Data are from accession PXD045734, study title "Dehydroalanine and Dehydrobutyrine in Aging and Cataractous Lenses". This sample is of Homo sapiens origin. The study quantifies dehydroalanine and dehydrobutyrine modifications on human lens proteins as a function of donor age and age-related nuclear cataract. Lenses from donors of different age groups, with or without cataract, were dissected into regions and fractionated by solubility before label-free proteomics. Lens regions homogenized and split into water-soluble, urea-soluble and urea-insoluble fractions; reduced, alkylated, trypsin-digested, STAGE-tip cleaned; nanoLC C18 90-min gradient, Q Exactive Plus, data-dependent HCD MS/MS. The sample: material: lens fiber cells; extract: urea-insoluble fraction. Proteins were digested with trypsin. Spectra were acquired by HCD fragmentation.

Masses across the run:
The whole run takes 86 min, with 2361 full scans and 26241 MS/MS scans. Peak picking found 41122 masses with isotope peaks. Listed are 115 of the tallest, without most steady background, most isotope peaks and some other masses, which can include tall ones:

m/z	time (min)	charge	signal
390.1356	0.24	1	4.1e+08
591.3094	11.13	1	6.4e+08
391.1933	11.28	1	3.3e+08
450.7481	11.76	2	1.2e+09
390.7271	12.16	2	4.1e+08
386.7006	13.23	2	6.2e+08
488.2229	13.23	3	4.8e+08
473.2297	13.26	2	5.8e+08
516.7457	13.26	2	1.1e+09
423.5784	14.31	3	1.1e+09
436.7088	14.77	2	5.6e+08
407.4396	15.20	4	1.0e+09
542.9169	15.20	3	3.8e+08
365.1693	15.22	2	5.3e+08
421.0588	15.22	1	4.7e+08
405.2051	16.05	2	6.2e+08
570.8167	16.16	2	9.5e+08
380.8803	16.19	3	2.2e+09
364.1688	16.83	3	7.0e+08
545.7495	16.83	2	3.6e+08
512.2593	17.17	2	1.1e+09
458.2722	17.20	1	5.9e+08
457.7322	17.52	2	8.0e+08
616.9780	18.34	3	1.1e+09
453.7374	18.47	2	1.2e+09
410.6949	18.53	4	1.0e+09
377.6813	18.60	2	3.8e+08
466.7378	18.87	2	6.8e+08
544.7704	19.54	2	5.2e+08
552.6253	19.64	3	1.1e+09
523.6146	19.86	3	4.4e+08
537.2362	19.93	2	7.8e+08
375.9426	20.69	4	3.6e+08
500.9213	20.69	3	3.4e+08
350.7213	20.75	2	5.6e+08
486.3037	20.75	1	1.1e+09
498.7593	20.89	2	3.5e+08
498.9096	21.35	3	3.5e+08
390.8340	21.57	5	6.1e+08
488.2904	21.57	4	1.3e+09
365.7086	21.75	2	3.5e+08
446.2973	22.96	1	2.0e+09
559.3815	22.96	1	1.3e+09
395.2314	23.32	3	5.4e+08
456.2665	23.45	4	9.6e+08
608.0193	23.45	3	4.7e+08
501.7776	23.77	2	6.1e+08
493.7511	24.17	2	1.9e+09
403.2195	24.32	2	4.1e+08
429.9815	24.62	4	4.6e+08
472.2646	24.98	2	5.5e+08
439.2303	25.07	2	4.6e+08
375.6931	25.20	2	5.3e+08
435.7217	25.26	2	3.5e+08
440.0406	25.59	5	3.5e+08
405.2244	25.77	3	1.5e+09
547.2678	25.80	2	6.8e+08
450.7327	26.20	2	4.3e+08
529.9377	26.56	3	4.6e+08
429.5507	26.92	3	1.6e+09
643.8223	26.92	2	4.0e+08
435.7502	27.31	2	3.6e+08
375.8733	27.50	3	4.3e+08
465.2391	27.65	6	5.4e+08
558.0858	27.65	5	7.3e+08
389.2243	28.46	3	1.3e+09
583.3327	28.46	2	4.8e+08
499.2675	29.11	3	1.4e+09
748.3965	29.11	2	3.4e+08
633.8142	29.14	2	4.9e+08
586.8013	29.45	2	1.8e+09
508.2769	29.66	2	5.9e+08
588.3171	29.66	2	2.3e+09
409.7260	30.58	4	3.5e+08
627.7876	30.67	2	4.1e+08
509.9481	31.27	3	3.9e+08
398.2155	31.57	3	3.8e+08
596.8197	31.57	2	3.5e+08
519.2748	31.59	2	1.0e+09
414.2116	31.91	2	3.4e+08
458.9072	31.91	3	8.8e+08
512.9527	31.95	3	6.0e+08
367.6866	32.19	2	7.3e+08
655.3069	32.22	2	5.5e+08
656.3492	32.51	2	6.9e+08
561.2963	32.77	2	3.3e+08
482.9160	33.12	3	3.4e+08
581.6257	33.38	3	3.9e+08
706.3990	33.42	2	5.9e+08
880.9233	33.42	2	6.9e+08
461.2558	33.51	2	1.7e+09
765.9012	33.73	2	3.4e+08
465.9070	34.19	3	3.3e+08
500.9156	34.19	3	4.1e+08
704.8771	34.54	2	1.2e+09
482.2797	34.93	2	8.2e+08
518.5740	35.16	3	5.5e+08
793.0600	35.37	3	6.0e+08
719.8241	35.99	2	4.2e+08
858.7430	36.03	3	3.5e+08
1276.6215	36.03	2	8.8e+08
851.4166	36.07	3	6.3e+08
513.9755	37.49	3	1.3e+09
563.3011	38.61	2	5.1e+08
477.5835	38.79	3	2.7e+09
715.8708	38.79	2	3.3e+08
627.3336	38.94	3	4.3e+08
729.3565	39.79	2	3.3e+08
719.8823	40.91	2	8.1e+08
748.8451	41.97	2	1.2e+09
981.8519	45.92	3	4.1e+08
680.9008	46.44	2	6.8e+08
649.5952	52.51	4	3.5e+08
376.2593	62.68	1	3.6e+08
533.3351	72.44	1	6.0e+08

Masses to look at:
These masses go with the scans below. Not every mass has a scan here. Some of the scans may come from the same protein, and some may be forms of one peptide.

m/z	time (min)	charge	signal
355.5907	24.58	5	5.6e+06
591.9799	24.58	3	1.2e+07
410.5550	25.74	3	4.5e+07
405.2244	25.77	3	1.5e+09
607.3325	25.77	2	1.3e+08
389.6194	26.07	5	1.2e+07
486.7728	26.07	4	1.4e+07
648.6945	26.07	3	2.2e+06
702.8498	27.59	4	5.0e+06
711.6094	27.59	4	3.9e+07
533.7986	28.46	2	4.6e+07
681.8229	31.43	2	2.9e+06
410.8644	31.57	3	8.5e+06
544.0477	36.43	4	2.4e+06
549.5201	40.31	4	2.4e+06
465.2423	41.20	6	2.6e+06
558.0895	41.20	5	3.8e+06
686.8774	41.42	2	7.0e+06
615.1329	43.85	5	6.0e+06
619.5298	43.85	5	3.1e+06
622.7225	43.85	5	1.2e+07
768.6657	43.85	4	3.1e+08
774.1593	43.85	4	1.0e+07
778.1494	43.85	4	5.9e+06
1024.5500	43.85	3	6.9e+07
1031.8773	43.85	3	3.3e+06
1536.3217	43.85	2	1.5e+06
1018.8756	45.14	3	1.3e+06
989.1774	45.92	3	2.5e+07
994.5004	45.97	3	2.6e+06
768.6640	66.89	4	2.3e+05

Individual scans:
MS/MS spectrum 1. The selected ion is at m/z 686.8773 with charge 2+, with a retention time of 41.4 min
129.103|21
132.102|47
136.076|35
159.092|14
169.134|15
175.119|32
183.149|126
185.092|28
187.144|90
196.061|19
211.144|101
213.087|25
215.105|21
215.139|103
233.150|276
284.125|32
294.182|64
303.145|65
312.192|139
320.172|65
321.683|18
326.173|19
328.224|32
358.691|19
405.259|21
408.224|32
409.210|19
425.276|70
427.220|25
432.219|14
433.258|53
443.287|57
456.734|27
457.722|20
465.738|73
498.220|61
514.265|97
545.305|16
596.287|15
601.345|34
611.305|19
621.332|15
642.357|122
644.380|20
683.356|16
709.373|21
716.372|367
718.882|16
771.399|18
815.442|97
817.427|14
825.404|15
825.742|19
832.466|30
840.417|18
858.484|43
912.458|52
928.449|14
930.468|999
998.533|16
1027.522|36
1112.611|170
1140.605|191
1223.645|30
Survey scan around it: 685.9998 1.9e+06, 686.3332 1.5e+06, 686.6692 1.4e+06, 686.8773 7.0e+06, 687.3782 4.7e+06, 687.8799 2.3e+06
Annotated peaks:
930.468 → b8+
716.372 → b6+
233.150 → y2+
1140.605 → b10+
1112.611 → a10+
312.192 → int PLT
183.149 → int IP-CO
215.139 → y2-H2O+
211.144 → int IP
815.442 → b7+
514.265 → b9++
465.738 → b8++
425.276 → y4-H2O+
320.172 → b2+
303.145 → b2-NH3+
294.182 → int PLT-H2O
498.220 → int PADVD
443.287 → y4+
433.258 → b3+
912.458 → b8-H2O+
132.102 → y1+
1027.522 → b9+
136.076 → Y immonium
601.345 → b5+
328.224 → y3-H2O+
284.125 → int PAD
408.224 → b7++
1223.645 → b11-H2O+
185.092 → int DP-CO
456.734 → b8-H2O++
427.220 → int DPLT
213.087 → int DP
215.105 → int DV
405.259 → a3+
326.173 → int DPL
358.691 → b6++
621.332 → b11++
First choice: YRIPADVDPLTI
Estimated probability: 99%

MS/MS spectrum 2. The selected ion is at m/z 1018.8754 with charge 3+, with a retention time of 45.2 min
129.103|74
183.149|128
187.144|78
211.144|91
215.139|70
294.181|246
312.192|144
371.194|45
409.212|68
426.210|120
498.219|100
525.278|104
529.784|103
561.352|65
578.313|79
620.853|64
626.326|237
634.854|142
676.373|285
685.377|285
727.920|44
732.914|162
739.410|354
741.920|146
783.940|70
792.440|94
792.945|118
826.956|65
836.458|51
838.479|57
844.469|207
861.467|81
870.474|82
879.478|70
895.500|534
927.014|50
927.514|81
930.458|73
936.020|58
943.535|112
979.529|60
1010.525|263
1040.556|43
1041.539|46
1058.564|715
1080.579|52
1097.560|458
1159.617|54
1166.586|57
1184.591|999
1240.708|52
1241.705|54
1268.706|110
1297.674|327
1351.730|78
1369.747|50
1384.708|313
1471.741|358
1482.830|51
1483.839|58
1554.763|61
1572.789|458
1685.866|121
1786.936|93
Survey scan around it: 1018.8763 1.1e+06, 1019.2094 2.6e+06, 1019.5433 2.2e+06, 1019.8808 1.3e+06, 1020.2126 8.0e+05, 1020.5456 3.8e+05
Annotated peaks:
1184.591 → y12+
1058.564 → b9+
895.500 → y9+
1097.560 → y11+
1572.789 → y16+
1471.741 → y15+
739.410 → y7+
1297.674 → y13+
1384.708 → y14+
676.373 → b12-H2O++
685.377 → b12++
1010.525 → y10+
294.181 → int PLT-H2O
626.326 → y6+
844.469 → b7+
732.914 → b13-H2O++
741.920 → b13++
312.192 → int PLT
634.854 → b11++
183.149 → int IP-CO
1685.866 → y17+
426.210 → y4+
792.945 → b14++ M+1
943.535 → b8+
1268.706 → b11+
525.278 → y5+
529.784 → b9++
498.219 → int PADVD
792.440 → b14++
211.144 → int IP
870.474 → b16-H2O++
927.514 → b17-H2O++ M+1
578.313 → b10++
187.144 → int LT-CO
1351.730 → b12-H2O+
879.478 → b16++
215.139 → int LT
826.956 → b15-H2O++
561.352 → b4+
1554.763 → y16-H2O+
979.529 → b18++
936.020 → b17++
1483.839 → b13+ M+1
838.479 → y8+
1166.586 → y12-H2O+
1241.705 → a11+ M+1
1240.708 → a11+
1482.830 → b13+
1369.747 → b12+
927.014 → b17-H2O++
1041.539 → b9-NH3+
1040.556 → b9-H2O+
First choice: KYRIPADVDPLTITSSLSSDGVLTVN(-nh3)GPR
Estimated probability: 70%

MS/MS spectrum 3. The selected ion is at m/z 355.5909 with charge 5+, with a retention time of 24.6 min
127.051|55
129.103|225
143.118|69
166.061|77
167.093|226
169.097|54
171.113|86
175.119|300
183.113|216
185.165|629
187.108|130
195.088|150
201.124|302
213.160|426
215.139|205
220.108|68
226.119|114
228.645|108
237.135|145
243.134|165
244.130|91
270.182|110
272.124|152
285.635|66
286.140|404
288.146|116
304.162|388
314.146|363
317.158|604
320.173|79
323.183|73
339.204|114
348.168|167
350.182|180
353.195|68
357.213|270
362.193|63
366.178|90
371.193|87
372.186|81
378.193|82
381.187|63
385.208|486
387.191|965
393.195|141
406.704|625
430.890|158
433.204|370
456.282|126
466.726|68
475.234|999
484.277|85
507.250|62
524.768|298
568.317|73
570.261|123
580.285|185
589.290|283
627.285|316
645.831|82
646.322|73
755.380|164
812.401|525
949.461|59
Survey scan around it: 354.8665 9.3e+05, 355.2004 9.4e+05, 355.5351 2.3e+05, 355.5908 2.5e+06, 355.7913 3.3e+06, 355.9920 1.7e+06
Annotated peaks:
475.234 → y7++
185.165 → a2+
406.704 → y6++
317.158 → y7+++
812.401 → y6+
385.208 → b4+
213.160 → b2+
286.140 → int LGD
304.162 → y2+
433.204 → y3+
314.146 → y4++
627.285 → y4+
175.119 → y1+
524.768 → y8++
589.290 → y9++
357.213 → a4+
167.093 → int HG-CO
215.139 → int IE-CO
580.285 → y9-H2O++
350.182 → y8+++
348.168 → int EVH-H2O
243.134 → int IE
755.380 → y5+
430.890 → y10+++
272.124 → int GDV
195.088 → int HG
237.135 → int VH
393.195 → y9+++
456.282 → a5+
270.182 → b3+
366.178 → int EVH
171.113 → int LG
484.277 → b5+
378.193 → y5++
645.831 → y10++
323.183 → int KH(cam)
143.118 → int LG-CO
466.726 → y7-NH3++
949.461 → y7+
First choice: VLGDVIEVHGKH(cam)EER
Estimated probability: 65%
Next best: VLGDVIEVHGK(cam)HEER, probability 5%

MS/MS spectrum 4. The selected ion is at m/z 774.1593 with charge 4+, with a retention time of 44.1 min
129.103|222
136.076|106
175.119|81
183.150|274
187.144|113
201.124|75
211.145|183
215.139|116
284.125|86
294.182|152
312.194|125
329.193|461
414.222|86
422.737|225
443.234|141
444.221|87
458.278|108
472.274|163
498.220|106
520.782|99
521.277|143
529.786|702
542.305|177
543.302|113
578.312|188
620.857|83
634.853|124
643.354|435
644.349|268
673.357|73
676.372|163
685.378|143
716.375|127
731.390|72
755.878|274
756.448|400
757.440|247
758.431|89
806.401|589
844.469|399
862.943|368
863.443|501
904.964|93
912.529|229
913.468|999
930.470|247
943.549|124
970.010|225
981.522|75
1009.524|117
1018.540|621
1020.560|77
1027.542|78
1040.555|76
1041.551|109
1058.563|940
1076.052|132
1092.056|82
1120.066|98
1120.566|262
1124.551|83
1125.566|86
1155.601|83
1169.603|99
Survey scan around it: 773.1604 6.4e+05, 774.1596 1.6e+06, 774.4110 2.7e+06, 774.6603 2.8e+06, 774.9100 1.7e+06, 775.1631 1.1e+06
Annotated peaks:
913.468 → y18++
1058.563 → b9+
529.786 → b9++
1018.540 → y20++
806.401 → y16++
863.443 → y17++ M+1
329.193 → y3+
643.354 → y6+
844.469 → b7+
862.943 → y17++
183.150 → int IP-CO
755.878 → y15++
912.529 → y9+
970.010 → y19++
422.737 → b7++
578.312 → b10++
211.145 → int IP
542.305 → y5+
676.372 → b12-H2O++
472.274 → b8++
294.182 → int PLT-H2O
685.378 → b12++
521.277 → b9-NH3++
443.234 → y4+
1076.052 → y21++
312.194 → int PLT
634.853 → b11++
1009.524 → y20-H2O++
215.139 → int LT
187.144 → int LT-CO
498.220 → int PADVD
136.076 → Y immonium
1169.603 → b22++
520.782 → b9-H2O++
1120.066 → b21++
284.125 → int PAD
414.222 → b7-NH3++
175.119 → y1+
1040.555 → b9-H2O+
201.124 → int SL
First choice: KYRIPADVDPLTITSSLSSDGVLTVNGPR and a sodium ion in place of a proton (+21.982 Da), position not fixed by the fragments
Estimated probability: 90%

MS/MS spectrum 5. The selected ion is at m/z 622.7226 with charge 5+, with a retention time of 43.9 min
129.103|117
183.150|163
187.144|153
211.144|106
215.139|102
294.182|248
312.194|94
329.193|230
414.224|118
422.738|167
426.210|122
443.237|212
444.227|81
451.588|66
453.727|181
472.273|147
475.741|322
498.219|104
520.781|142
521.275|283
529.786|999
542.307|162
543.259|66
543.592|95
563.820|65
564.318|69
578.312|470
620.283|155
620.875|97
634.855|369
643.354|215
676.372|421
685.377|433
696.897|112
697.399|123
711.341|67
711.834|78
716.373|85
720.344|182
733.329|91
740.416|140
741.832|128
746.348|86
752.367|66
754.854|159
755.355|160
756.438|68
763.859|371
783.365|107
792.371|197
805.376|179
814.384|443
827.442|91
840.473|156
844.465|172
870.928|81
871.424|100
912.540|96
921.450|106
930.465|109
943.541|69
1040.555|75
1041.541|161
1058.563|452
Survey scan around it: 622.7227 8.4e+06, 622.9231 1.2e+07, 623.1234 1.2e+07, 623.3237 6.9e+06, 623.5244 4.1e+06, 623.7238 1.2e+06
Against scan 4, the neutral mass is about 15.97 Da heavier. The peaks in common include scan 4's b9++, b10++, b11++, b12++, y3+, y4+, y5+ and y6+. Shifted by that mass, divided by the ion's charge: scan 4's y15++ to 763.859, y16++ to 814.384, y17++ to 870.928, y18++ to 921.450.
Annotated peaks:
529.786 → b9++
578.312 → b10++
1058.563 → b9+
814.384 → y16++
685.377 → b12++
676.372 → b12-H2O++
763.859 → y15++
634.855 → b11++
521.275 → b9-NH3++
294.182 → int PLT-H2O
329.193 → y3+
643.354 → y6+
443.237 → y4+
720.344 → y14++
805.376 → y16-H2O++
844.465 → b7+
422.738 → b7++
183.150 → int IP-CO
542.307 → y5+
1041.541 → b9-NH3+
755.355 → y15-NH3++
754.854 → y15-H2O++
620.283 → y12++
187.144 → int LT-CO
472.273 → b8++
520.781 → b9-H2O++
426.210 → y4-NH3+
414.224 → b7-NH3++
921.450 → y18++
211.144 → int IP
498.219 → int PADVD
215.139 → int LT
871.424 → y17++ M+1
312.194 → int PLT
827.442 → b7-NH3+
870.928 → y17++
711.834 → y14-NH3++
1040.555 → b9-H2O+
943.541 → b8+
756.438 → y7+
711.341 → y14-H2O++
752.367 → b21+++
First choice: KYRIPADVDPLTITSSLSSDGVLTVNGPR with a calcium ion in place of two protons (+37.947 Da) (unlocalised)
Estimated probability: 90%

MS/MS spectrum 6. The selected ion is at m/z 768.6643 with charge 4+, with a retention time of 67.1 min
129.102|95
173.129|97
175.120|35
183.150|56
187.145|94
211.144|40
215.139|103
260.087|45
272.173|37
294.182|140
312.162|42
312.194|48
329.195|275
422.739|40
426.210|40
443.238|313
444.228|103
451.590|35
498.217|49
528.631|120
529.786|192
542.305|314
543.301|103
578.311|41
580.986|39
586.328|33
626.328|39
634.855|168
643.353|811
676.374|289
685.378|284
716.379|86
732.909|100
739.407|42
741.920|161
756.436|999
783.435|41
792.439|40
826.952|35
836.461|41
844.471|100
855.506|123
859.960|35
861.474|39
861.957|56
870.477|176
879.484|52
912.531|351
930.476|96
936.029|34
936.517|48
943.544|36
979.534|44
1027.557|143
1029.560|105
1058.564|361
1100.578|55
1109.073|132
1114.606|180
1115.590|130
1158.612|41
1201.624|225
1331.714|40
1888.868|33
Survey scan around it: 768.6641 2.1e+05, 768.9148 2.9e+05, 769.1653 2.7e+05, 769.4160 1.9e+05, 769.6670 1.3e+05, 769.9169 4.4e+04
Compared with scan 4, this peptide measures about 21.98 Da lighter. The peaks in common include that scan's b11++, b12++, y1+, y3+, y4+, y5+, y6+ and y9+. Shifted by that mass, divided by the ion's charge: that scan's b21++ to 1109.073, b22++ to 1158.612.
Annotated peaks:
756.436 → y7+
643.353 → y6+
1058.564 → b9+
912.531 → y9+
542.305 → y5+
443.238 → y4+
676.374 → b12-H2O++
685.378 → b12++
329.195 → y3+
1201.624 → y12+
529.786 → b9++
870.477 → b16-H2O++
634.855 → b11++
741.920 → b13++
1027.557 → y10+
294.182 → int PLT-H2O
1109.073 → b21++
855.506 → y8+
528.631 → b14+++
215.139 → int LT
732.909 → b13-H2O++
844.471 → b7+
187.145 → int LT-CO
183.150 → int IP-CO
1100.578 → b21-NH3++
879.484 → b16++
498.217 → int PADVD
312.194 → int PLT
260.087 → int SDG
979.534 → b18++
312.162 → y3-NH3+
739.407 → y7-NH3+
578.311 → b10++
783.435 → b14-H2O++
1158.612 → b22++
211.144 → int IP
426.210 → y4-NH3+
792.439 → b14++
422.739 → b7++
626.328 → y6-NH3+
272.173 → y2+
943.544 → b8+
175.120 → y1+
826.952 → b15-H2O++
936.029 → b17++
First choice: KYRIPADVDPLTITSSLSSDGVLTVNGPR
Estimated probability: 99%

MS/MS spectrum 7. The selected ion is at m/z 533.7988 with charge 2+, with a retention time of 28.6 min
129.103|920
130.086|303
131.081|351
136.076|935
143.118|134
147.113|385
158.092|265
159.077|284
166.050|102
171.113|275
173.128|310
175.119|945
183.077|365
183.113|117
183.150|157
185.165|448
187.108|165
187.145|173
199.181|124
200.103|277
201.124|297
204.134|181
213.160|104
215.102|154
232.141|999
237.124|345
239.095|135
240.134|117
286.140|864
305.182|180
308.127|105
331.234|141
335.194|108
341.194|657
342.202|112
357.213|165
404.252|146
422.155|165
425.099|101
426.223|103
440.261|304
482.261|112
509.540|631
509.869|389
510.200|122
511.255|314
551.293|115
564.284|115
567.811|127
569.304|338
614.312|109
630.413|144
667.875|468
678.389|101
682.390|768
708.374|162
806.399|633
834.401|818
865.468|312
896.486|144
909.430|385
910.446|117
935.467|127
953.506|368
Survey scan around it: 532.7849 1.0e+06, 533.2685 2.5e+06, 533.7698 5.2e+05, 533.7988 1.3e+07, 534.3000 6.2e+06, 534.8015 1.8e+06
Annotated peaks:
129.103 → y1-H2O+
286.140 → b3+
682.390 → y6+
341.194 → y3+
147.113 → y1+
953.506 → y9+
569.304 → y5+
440.261 → y4+
130.086 → y1-NH3+
171.113 → b2+
204.134 → y2+
187.108 → y2-NH3+
896.486 → y8+
143.118 → a2+
551.293 → y5-H2O+
342.202 → int VIE
First choice: LGDVIEVHGK
Estimated probability: 99%

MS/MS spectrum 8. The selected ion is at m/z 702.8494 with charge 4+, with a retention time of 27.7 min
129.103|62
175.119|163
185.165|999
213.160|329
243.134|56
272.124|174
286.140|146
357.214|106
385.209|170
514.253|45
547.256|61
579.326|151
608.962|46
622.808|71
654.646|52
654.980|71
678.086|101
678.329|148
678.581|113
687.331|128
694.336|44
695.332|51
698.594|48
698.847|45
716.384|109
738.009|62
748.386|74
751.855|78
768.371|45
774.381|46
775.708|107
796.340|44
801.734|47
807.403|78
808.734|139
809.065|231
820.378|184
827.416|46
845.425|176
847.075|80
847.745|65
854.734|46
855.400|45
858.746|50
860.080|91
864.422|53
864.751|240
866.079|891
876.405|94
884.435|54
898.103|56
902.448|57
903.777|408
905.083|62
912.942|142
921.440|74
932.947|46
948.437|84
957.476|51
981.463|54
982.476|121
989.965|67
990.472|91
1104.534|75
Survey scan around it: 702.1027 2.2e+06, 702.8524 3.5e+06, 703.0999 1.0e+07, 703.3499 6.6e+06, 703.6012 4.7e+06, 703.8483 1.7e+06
Annotated peaks: -
First choice: none found

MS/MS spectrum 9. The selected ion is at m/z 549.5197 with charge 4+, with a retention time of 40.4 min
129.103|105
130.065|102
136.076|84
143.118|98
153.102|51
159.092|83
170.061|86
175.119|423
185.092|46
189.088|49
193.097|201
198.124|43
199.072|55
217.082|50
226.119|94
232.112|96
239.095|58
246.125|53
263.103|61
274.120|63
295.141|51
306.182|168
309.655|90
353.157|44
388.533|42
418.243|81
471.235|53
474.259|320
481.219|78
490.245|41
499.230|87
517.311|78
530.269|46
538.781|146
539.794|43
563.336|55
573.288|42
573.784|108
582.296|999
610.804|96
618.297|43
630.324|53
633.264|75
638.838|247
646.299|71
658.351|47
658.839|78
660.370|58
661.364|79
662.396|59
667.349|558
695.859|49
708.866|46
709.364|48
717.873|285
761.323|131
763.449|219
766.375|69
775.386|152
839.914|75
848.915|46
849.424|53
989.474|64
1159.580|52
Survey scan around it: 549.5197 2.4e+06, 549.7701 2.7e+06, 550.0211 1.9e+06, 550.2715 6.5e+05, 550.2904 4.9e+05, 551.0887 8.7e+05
Annotated peaks:
582.296 → y9++
667.349 → y11++
175.119 → y1+
474.259 → y7++
717.873 → y12++
638.838 → y10++
775.386 → y13++
538.781 → y8++
761.323 → b6+
573.784 → y9-NH3++
226.119 → b2+
499.230 → b4+
159.092 → W immonium
418.243 → y3+
481.219 → b4-H2O+
658.839 → y11-NH3++
839.914 → y14-H2O++
633.264 → int PSWFD
646.299 → b5+
766.375 → y13-H2O++
274.120 → int SW
263.103 → int FD
660.370 → y5+
199.072 → int DT-H2O
630.324 → y10-NH3++
471.235 → a4+
246.125 → int SW-CO
295.141 → b3-H2O+
217.082 → int DT
189.088 → int DT-CO
709.364 → y12-NH3++
848.915 → y14++
530.269 → y8-NH3++
708.866 → y12-H2O++
185.092 → int PS
198.124 → a2+
573.288 → y9-H2O++
388.533 → y9+++
First choice: (cam)-APSWFDTGLSEMRLEKDR
Estimated probability: 70%

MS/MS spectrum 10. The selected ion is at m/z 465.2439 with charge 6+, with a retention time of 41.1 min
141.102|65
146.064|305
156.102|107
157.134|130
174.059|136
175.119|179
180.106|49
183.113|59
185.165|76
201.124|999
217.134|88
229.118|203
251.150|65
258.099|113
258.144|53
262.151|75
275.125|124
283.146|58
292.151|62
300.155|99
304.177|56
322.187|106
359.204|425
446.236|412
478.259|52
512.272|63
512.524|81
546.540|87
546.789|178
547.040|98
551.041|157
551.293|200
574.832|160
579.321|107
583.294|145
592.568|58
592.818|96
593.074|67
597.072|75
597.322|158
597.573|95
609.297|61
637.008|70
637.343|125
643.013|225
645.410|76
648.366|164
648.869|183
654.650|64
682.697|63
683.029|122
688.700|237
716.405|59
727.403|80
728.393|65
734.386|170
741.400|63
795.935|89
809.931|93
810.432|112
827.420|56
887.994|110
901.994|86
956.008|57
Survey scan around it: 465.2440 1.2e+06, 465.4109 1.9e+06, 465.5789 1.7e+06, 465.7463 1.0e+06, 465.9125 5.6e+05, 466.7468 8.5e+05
Annotated peaks:
359.204 → y3+
446.236 → y4+
146.064 → a1+
688.700 → y16+++
643.013 → y15+++
175.119 → y1+
734.386 → y17+++
583.294 → y5+
174.059 → b1+
322.187 → int AIH
300.155 → int DIA
262.151 → y2+
292.151 → y5++
283.146 → y5-H2O++
827.420 → y7+
180.106 → y3++
First choice: (ac)-MDIAIHHPWIRRPFFPFHSPSR
Estimated probability: 90%

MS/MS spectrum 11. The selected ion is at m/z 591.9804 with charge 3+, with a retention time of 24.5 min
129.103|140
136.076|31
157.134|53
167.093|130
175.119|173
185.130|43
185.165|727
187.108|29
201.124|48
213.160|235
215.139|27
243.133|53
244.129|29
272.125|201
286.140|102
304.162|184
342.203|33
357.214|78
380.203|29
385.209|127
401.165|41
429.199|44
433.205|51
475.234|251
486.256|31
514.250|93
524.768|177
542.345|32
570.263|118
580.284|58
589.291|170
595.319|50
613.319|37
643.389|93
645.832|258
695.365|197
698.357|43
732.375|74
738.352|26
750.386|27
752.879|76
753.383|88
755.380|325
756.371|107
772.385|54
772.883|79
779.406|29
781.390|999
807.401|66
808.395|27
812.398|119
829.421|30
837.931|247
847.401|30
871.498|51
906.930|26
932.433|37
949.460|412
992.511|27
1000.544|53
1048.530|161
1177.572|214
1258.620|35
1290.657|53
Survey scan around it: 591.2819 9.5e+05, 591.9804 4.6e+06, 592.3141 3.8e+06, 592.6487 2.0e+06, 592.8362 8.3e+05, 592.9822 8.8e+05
Annotated peaks:
781.390 → y13++
185.165 → a2+
949.460 → y7+
755.380 → y6+
645.832 → y10++
475.234 → y7++
837.931 → y14++
213.160 → b2+
1177.572 → y9+
272.125 → int GDV
695.365 → y11++
304.162 → y2+
524.768 → y8++
175.119 → y1+
589.291 → y9++
1048.530 → y8+
385.209 → b4+
570.263 → y4+
286.140 → int LGD
753.383 → y12++ M+1
772.883 → y13-NH3++
357.214 → a4+
752.879 → y12++
580.284 → y9-H2O++
772.385 → y13-H2O++
243.133 → int IE
1290.657 → y10+
433.205 → y3+
698.357 → y5+
932.433 → y7-NH3+
342.203 → int VIE
829.421 → y14-NH3++
380.203 → int H(cam)GK
215.139 → int IE-CO
738.352 → y6-NH3+
First choice: VLGDVIEVH(cam)GKHEER
Estimated probability: 75%

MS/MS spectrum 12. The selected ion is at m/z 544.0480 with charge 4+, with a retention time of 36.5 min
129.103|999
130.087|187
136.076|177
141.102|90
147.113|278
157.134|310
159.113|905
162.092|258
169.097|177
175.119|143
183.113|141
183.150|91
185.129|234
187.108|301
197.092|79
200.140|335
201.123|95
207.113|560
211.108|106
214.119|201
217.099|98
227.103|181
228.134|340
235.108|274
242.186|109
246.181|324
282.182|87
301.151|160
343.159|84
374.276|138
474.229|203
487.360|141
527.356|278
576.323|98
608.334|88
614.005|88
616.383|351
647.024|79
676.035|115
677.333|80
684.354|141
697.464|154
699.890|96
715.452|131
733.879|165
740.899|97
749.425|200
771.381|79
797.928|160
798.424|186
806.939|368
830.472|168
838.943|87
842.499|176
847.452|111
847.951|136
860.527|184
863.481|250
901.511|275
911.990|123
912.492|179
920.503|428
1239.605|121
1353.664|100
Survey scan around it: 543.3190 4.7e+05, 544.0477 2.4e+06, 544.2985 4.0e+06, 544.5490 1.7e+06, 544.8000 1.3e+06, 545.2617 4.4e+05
Annotated peaks:
129.103 → y1-H2O+
207.113 → a2+
920.503 → y15++
806.939 → y13++
246.181 → y2+
147.113 → y1+
235.108 → b2+
863.481 → y14++
749.425 → y12++
130.087 → y1-NH3+
798.424 → y13-NH3++
912.492 → y15-NH3++ M+1
842.499 → y7+
301.151 → int SVN
797.928 → y13-H2O++
487.360 → y4+
374.276 → y3+
911.990 → y15-NH3++
676.035 → y17+++
217.099 → b2-H2O+
699.890 → y11++
614.005 → y15+++
343.159 → int NLD
647.024 → y16+++
First choice: FSVNLDVKH(cam)FSPEELKVK
Estimated probability: 55%
Next best: FSVNLDVK(cam)HFSPEELKVK, probability 15%

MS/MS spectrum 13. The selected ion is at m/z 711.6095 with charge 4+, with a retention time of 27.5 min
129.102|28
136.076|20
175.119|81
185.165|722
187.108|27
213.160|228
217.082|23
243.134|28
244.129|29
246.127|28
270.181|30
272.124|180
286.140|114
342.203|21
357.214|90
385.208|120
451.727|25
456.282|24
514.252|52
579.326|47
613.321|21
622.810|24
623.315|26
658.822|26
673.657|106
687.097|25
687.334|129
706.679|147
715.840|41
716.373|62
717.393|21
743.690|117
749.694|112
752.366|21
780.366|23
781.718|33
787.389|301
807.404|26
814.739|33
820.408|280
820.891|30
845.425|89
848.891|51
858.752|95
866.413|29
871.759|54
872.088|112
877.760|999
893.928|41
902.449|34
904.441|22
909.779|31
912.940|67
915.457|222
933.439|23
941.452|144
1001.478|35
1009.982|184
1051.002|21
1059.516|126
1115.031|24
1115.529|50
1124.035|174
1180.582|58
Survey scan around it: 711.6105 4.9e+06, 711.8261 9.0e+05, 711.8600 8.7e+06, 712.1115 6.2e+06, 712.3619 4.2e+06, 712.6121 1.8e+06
Annotated peaks:
877.760 → y22+++
185.165 → a2+
787.389 → y19+++
820.408 → y20+++
213.160 → b2+
915.457 → y23+++
1009.982 → y16++
272.124 → int GDV
1124.035 → y18++
706.679 → y17+++
941.452 → y15++
1059.516 → y17++
385.208 → b4+
286.140 → int LGD
749.694 → y18+++
673.657 → y16+++
858.752 → y21+++
357.214 → a4+
845.425 → y7+
175.119 → y1+
912.940 → y14++
1180.582 → y19++
848.891 → y13++
1115.529 → y18-NH3++
579.326 → y5+
715.840 → y11++
270.181 → b3+
243.134 → int IE
623.315 → y10++ M+1
1115.031 → y18-H2O++
622.810 → y10++
780.366 → y12++
342.203 → int VIE
1051.002 → y17-NH3++
First choice: VLGDVIEVHGKHEE(cam)RQDEHGFISR
Estimated probability: 20%
Next best: VLGDVIEVHGKHEERQDE(cam)HGFISR, probability 15%; VLGDVIEVHGKHE(cam)ERQDEHGFISR, probability 15%; VLGDVIEVHGKHEERQDEH(cam)GFISR, probability 10%

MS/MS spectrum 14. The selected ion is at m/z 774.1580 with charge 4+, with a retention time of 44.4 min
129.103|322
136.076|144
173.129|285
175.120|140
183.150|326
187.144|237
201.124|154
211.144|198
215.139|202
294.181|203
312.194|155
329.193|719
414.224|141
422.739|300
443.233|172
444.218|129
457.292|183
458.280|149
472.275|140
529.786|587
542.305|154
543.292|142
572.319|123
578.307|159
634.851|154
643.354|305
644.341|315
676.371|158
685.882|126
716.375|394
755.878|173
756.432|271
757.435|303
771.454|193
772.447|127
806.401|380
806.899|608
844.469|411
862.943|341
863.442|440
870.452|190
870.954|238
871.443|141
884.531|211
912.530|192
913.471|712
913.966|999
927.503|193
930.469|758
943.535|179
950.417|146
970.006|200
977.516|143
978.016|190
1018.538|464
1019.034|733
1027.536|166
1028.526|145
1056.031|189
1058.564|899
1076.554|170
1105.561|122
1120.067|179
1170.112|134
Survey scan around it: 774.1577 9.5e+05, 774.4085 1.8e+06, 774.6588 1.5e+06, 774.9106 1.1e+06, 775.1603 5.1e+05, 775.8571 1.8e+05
The same precursor as scan 4 and at about the same time. The peaks in common include scan 4's y6+, y9+, y15++, y16++, y17++, y18++, y19++ and y20++.
Annotated peaks:
913.966 → y18++ M+1
1058.564 → b9+
1019.034 → y20++ M+1
329.193 → y3+
913.471 → y18++
806.899 → y16++ M+1
529.786 → b9++
1018.538 → y20++
863.442 → y17++ M+1
844.469 → b7+
806.401 → y16++
862.943 → y17++
183.150 → int IP-CO
643.354 → y6+
422.739 → b7++
173.129 → int SL-CO
756.432 → y7+
870.954 → b16-NH3++
187.144 → int LT-CO
294.181 → int PLT-H2O
215.139 → int LT
970.006 → y19++
211.144 → int IP
927.503 → b17-NH3++
912.530 → y9+
1120.067 → b21++
943.535 → b8+
755.878 → y15++
443.233 → y4+
578.307 → b10++
676.371 → b12-H2O++
312.194 → int PLT
201.124 → int SL
542.305 → y5+
634.851 → b11++
136.076 → Y immonium
414.224 → b7-NH3++
175.120 → y1+
472.275 → b8++
First choice: KYRIPADVDPLTITSSLSSDGVLTVNGPR, carrying a sodium ion in place of a proton (+21.982 Da) at an undetermined site
Estimated probability: 90%

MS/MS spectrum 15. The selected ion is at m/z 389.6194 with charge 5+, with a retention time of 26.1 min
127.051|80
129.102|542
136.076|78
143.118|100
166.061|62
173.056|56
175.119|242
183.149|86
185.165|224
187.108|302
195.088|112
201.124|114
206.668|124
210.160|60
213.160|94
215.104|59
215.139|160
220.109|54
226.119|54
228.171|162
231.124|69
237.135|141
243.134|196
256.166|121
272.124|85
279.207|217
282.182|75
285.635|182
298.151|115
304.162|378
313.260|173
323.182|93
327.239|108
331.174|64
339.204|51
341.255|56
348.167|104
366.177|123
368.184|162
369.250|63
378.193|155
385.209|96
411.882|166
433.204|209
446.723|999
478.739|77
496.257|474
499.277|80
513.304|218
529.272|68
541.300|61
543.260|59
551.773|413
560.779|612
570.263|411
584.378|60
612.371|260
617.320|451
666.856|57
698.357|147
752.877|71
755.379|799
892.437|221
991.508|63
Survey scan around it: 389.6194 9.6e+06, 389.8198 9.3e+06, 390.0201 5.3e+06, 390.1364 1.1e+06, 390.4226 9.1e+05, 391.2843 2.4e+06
Annotated peaks:
446.723 → y7++
755.379 → y6+
560.779 → y9++
496.257 → y8++
617.320 → y10++
551.773 → y9-H2O++
570.263 → y4+
304.162 → y2+
187.108 → int DV-CO
612.371 → b6+
175.119 → y1+
185.165 → int VL-CO
892.437 → y7+
433.204 → y3+
243.134 → int IE
285.635 → y4++
411.882 → y10+++
228.171 → b2+
215.139 → int IE-CO
378.193 → y6++
698.357 → y5+
237.135 → int VH
366.177 → int EVH
298.151 → y7+++
195.088 → int HG
327.239 → b3+
348.167 → int EVH-H2O
385.209 → int VLGD
213.160 → int VL
323.182 → int HGK
272.124 → int GDV
752.877 → y13++
331.174 → y8+++
991.508 → y8+
210.160 → b2-H2O+
584.378 → a6+
215.104 → int DV
666.856 → y11++
173.056 → int GD
341.255 → int KVL
First choice: VKVLGDVIEVHGKHEER
Estimated probability: 99%

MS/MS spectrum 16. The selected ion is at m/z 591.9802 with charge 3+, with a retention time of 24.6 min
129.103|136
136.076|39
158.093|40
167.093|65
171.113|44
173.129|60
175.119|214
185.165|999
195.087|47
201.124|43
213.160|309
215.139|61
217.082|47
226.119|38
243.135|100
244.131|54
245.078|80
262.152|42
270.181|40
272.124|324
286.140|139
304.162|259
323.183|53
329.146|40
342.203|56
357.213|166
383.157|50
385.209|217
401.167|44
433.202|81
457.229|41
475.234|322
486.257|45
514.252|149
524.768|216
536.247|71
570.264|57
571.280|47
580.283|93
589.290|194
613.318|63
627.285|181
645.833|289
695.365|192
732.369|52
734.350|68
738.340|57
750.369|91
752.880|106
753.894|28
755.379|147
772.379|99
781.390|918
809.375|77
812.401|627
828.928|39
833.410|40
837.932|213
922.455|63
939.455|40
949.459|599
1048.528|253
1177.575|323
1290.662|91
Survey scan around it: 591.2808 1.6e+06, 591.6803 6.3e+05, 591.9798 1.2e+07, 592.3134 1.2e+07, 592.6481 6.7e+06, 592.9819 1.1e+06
Against scan 15, this peptide measures about 170.14 Da lighter. Recurring here: that scan's y1+, y2+ and y3+.
Annotated peaks:
185.165 → a2+
781.390 → y13++
812.401 → y6+
949.459 → y7+
272.124 → int GDV
1177.575 → y9+
475.234 → y7++
213.160 → b2+
645.833 → y10++
304.162 → y2+
1048.528 → y8+
385.209 → b4+
524.768 → y8++
175.119 → y1+
837.932 → y14++
589.290 → y9++
695.365 → y11++
627.285 → y4+
357.213 → a4+
755.379 → y5+
286.140 → int LGD
752.880 → y12++
243.135 → int IE
772.379 → y13-H2O++
580.283 → y9-H2O++
1290.662 → y10+
433.202 → y3+
167.093 → int HG-CO
215.139 → int IE-CO
342.203 → int VIE
323.183 → int KH(cam)
195.087 → int HG
171.113 → int LG
457.229 → int DVIE
270.181 → b3+
158.093 → y1-NH3+
828.928 → y14-H2O++
First choice: VLGDVIEVHGKH(cam)EER
Estimated probability: 60%
Next best: VLGDVIEVHGK(cam)HEER, probability 10%; VLGDVIEVH(cam)GKHEER, probability 5%

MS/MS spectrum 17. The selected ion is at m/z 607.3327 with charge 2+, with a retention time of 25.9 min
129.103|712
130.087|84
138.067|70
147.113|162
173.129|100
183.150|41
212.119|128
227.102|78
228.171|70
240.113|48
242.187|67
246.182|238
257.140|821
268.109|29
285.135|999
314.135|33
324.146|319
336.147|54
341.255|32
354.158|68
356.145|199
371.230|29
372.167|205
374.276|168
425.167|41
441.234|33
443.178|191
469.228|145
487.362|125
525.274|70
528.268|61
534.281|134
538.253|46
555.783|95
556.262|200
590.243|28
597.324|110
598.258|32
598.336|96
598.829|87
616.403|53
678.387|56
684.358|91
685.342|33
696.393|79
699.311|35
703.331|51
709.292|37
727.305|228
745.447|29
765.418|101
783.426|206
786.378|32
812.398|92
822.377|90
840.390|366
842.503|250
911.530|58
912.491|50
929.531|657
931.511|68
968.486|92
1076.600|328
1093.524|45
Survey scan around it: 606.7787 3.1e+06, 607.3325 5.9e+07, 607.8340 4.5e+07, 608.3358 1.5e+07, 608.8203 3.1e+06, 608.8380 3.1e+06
Annotated peaks:
285.135 → b2+
257.140 → a2+
129.103 → y1-H2O+
929.531 → y8+
840.390 → b7+
1076.600 → y9+
842.503 → y7+
246.182 → y2+
727.305 → b6+
372.167 → b3+
356.145 → int PEE
443.178 → int SPEE
374.276 → y3+
147.113 → y1+
469.228 → int PEEL
534.281 → b9++
487.362 → y4+
597.324 → int PEELK
812.398 → a7+
968.486 → b8+
822.377 → b7-H2O+
130.087 → y1-NH3+
696.393 → int PEELKV
227.102 → int PE
525.274 → b9-H2O++
228.171 → y2-H2O+
354.158 → b3-H2O+
242.187 → int LK
616.403 → y5+
709.292 → b6-H2O+
699.311 → a6+
314.135 → int SPE
341.255 → int LKV
598.258 → b5+
745.447 → y6+
371.230 → int ELK
First choice: HFSPEELKVK
Estimated probability: 99%

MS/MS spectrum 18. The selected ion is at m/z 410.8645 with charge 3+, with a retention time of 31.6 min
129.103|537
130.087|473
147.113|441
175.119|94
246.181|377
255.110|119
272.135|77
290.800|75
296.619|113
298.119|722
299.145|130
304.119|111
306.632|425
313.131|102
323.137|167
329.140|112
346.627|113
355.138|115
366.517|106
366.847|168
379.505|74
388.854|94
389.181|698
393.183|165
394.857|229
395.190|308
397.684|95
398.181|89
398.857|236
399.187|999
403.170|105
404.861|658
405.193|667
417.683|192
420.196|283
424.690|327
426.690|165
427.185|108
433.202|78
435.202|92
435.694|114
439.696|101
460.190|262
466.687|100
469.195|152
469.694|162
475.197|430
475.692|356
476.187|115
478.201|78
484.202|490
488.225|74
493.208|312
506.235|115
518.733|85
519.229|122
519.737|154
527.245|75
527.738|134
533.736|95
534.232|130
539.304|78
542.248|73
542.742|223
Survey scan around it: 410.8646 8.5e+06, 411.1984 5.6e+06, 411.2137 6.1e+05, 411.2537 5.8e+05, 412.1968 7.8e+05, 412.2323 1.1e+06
Annotated peaks: -
First choice: not identified

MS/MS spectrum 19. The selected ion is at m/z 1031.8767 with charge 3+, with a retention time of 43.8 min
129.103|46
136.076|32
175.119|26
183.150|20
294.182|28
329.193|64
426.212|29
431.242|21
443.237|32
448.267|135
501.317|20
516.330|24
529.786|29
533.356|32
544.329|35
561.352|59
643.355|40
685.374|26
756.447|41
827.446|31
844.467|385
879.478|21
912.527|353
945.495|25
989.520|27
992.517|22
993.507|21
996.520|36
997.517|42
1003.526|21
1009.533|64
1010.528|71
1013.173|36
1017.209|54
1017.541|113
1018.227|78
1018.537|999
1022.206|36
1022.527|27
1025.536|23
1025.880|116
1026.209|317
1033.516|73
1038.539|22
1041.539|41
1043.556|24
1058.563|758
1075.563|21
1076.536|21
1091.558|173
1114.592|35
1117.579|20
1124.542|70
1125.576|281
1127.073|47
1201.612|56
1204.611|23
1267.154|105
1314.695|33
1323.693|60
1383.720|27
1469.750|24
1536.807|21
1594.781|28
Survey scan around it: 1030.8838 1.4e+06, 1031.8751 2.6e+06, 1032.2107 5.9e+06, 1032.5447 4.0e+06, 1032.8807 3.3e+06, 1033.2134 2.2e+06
The same neutral mass and time as scan 4, whose b9+, b9++, b12++, y3+, y4+, y6+, y9+ and y20++ are here too. So this is probably the same peptide, though this scan can't settle it alone.
Annotated peaks: -
First choice: unidentified

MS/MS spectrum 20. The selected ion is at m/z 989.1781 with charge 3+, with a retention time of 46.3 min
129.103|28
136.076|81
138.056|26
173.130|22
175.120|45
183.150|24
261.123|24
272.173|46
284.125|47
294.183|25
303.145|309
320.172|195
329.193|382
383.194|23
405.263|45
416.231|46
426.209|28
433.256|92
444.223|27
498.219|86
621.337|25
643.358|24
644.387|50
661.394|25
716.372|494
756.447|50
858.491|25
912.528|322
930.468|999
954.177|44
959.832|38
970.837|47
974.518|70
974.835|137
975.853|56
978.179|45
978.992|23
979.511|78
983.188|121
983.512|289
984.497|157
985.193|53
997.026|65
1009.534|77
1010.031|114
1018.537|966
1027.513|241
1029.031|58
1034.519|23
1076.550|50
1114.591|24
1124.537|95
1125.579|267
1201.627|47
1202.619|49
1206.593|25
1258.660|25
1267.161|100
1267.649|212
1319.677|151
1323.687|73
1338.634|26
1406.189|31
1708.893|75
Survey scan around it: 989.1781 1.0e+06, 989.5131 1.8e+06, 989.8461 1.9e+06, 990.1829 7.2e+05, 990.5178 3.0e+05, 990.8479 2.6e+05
Annotated peaks: -
First choice: unknown

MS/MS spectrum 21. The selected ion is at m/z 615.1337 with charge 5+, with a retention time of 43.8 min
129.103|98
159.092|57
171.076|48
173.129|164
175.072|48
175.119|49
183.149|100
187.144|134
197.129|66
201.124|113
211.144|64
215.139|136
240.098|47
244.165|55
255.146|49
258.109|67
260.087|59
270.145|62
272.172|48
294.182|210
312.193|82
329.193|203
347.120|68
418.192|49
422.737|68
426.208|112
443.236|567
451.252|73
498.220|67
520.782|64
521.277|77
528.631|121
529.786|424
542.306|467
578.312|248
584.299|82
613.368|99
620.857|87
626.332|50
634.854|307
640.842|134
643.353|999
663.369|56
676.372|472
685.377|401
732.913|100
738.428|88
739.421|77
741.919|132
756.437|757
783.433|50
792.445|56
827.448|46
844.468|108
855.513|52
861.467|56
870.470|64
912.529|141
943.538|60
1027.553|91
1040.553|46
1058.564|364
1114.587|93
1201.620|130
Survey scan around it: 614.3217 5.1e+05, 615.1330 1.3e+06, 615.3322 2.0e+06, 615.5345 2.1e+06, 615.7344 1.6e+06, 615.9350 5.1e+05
The same neutral mass as scan 6, at another charge, but 23 min earlier. Recurring here: that scan's y4+, y5+, y6+, y7+, y8+, y9+, y10+ and y12+.
Annotated peaks:
643.353 → y6+
756.437 → y7+
443.236 → y4+
676.372 → b12-H2O++
542.306 → y5+
529.786 → b9++
685.377 → b12++
1058.564 → b9+
634.854 → b11++
578.312 → b10++
294.182 → int PLT-H2O
329.193 → y3+
173.129 → int SL-CO
912.529 → y9+
215.139 → int LT
187.144 → int LT-CO
741.919 → b13++
1201.620 → y12+
528.631 → b14+++
201.124 → int SL
426.208 → y4-NH3+
844.468 → b7+
732.913 → b13-H2O++
183.149 → int IP-CO
1114.587 → y11+
1027.553 → y10+
738.428 → y7-H2O+
312.193 → int PLT
521.277 → b9-NH3++
347.120 → int SSDG
422.737 → b7++
498.220 → int PADVD
197.129 → int LT-H2O
870.470 → b16-H2O++
520.782 → b9-H2O++
211.144 → int IP
943.538 → b8+
260.087 → int SDG
792.445 → b14++
855.513 → y8+
626.332 → y6-NH3+
783.433 → b14-H2O++
175.119 → y1+
255.146 → y2-NH3+
272.172 → y2+
175.072 → int SS
827.448 → b7-NH3+
1040.553 → b9-H2O+
First choice: KYRIPADVDPLTITSSLSSDGVLTVNGPR
Estimated probability: 99%

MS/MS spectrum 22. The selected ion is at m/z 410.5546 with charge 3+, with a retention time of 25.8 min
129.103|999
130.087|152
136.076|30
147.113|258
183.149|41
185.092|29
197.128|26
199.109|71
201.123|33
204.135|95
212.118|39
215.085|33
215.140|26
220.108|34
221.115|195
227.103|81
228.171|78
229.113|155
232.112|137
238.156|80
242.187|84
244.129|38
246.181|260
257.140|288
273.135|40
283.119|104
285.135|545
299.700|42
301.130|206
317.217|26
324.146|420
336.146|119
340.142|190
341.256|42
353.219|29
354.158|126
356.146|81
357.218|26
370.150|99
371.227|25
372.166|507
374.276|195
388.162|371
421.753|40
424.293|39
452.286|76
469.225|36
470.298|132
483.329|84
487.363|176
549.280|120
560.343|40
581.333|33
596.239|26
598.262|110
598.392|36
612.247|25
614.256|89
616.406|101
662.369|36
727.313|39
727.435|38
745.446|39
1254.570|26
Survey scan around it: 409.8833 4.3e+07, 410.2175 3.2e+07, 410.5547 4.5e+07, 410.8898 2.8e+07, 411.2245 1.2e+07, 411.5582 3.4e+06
Against scan 17, this peptide measures about 15.99 Da heavier. Shared peaks include that scan's y1+, y2+, y3+, y4+, y5+ and y6+. Shifted by that mass: scan 17's b2+ to 301.130, b3+ to 388.162, b5+ to 614.256.
Annotated peaks:
129.103 → y1-H2O+
388.162 → b3+
246.181 → y2+
147.113 → y1+
301.130 → b2+
374.276 → y3+
487.363 → y4+
130.087 → y1-NH3+
470.298 → int ELKV
283.119 → b2-H2O+
616.406 → y5+
370.150 → b3-H2O+
614.256 → b5+
356.146 → int PEE
228.171 → y2-H2O+
299.700 → y5-H2O++
341.256 → int LKV
273.135 → a2+
421.753 → y7++
745.446 → y6+
727.435 → y6-H2O+
598.392 → y5-H2O+
353.219 → int ELK-H2O
371.227 → int ELK
First choice: H(ox)FSPEELKVK
Estimated probability: 70%

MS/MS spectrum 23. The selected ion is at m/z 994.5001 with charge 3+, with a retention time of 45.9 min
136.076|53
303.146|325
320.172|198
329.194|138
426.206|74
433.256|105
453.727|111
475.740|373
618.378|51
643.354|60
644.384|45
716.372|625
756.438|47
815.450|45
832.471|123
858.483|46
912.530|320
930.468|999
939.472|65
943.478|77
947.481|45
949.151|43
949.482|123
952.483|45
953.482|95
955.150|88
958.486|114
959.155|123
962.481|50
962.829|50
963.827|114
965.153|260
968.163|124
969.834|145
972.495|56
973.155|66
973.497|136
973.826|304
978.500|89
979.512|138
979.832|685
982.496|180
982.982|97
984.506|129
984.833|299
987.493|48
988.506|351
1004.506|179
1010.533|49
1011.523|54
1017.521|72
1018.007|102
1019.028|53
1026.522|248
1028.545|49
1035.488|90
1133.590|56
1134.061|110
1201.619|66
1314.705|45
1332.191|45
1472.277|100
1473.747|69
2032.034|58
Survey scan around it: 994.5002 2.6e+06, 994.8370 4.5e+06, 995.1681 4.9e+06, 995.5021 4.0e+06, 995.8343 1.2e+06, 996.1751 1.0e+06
Annotated peaks: -
First choice: unidentified

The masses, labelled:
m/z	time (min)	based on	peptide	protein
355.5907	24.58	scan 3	VLGDVIEVHGKH(cam)EER (uncertain)	CRYAB, if the peptide is right
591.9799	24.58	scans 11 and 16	VLGDVIEVH(cam)GKHEER (uncertain)	CRYAB, if the peptide is right
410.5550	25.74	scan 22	H(ox)FSPEELKVK (uncertain)	CRYAB, if the peptide is right
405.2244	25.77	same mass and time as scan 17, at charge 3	HFSPEELKVK	CRYAB
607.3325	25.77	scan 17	HFSPEELKVK	CRYAB
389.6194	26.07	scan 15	VKVLGDVIEVHGKHEER	CRYAB
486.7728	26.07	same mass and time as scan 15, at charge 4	VKVLGDVIEVHGKHEER	CRYAB
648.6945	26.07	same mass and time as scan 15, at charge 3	VKVLGDVIEVHGKHEER	CRYAB
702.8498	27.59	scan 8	not assigned	-
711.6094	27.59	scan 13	VLGDVIEVHGKHEE(cam)RQDEHGFISR (only a guess)	CRYAB, if the peptide is right
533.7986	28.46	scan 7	LGDVIEVHGK	CRYAB
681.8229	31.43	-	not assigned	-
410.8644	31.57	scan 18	not assigned	-
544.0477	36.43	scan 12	FSVNLDVKH(cam)FSPEELKVK (uncertain)	CRYAB, if the peptide is right
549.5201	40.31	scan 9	(cam)-APSWFDTGLSEMRLEKDR (uncertain)	CRYAB, if the peptide is right
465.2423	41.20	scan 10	(ac)-MDIAIHHPWIRRPFFPFHSPSR	CRYAB
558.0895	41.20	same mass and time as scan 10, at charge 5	(ac)-MDIAIHHPWIRRPFFPFHSPSR	CRYAB
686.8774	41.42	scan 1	YRIPADVDPLTI	CRYAB
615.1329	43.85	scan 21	KYRIPADVDPLTITSSLSSDGVLTVNGPR	CRYAB
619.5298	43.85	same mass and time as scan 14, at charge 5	KYRIPADVDPLTITSSLSSDGVLTVNGPR + a sodium ion in place of a proton (+21.982 Da) (site open)	CRYAB
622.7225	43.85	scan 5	KYRIPADVDPLTITSSLSSDGVLTVNGPR, carrying a calcium ion in place of two protons (+37.947 Da) at an undetermined site	CRYAB
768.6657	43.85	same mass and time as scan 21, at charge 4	KYRIPADVDPLTITSSLSSDGVLTVNGPR	CRYAB
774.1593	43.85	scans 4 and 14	KYRIPADVDPLTITSSLSSDGVLTVNGPR, carrying a sodium ion in place of a proton (+21.982 Da) at an undetermined site	CRYAB
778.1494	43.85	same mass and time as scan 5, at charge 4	KYRIPADVDPLTITSSLSSDGVLTVNGPR and a calcium ion in place of two protons (+37.947 Da), position not fixed by the fragments	CRYAB
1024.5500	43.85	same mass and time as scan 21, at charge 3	KYRIPADVDPLTITSSLSSDGVLTVNGPR	CRYAB
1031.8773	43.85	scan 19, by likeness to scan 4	KYRIPADVDPLTITSSLSSDGVLTVNGPR + a sodium ion in place of a proton (+21.982 Da) (site open)	CRYAB
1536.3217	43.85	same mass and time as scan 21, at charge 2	KYRIPADVDPLTITSSLSSDGVLTVNGPR	CRYAB
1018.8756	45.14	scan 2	KYRIPADVDPLTITSSLSSDGVLTVN(-nh3)GPR (uncertain)	CRYAB, if the peptide is right
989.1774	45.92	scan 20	not assigned	-
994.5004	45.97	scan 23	not assigned	-
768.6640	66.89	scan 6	KYRIPADVDPLTITSSLSSDGVLTVNGPR	CRYAB

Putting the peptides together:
- Scans 1, 4, 5, 6, 7, 10, 14, 15, 17 and 21: 6 peptides of Alpha-crystallin B chain (CRYAB, P02511). These scans cover residues 1-22, 83-107 and 121-149 of its 175 residues. Scans 2, 3, 9, 11, 12, 13, 16 and 22 may belong here too.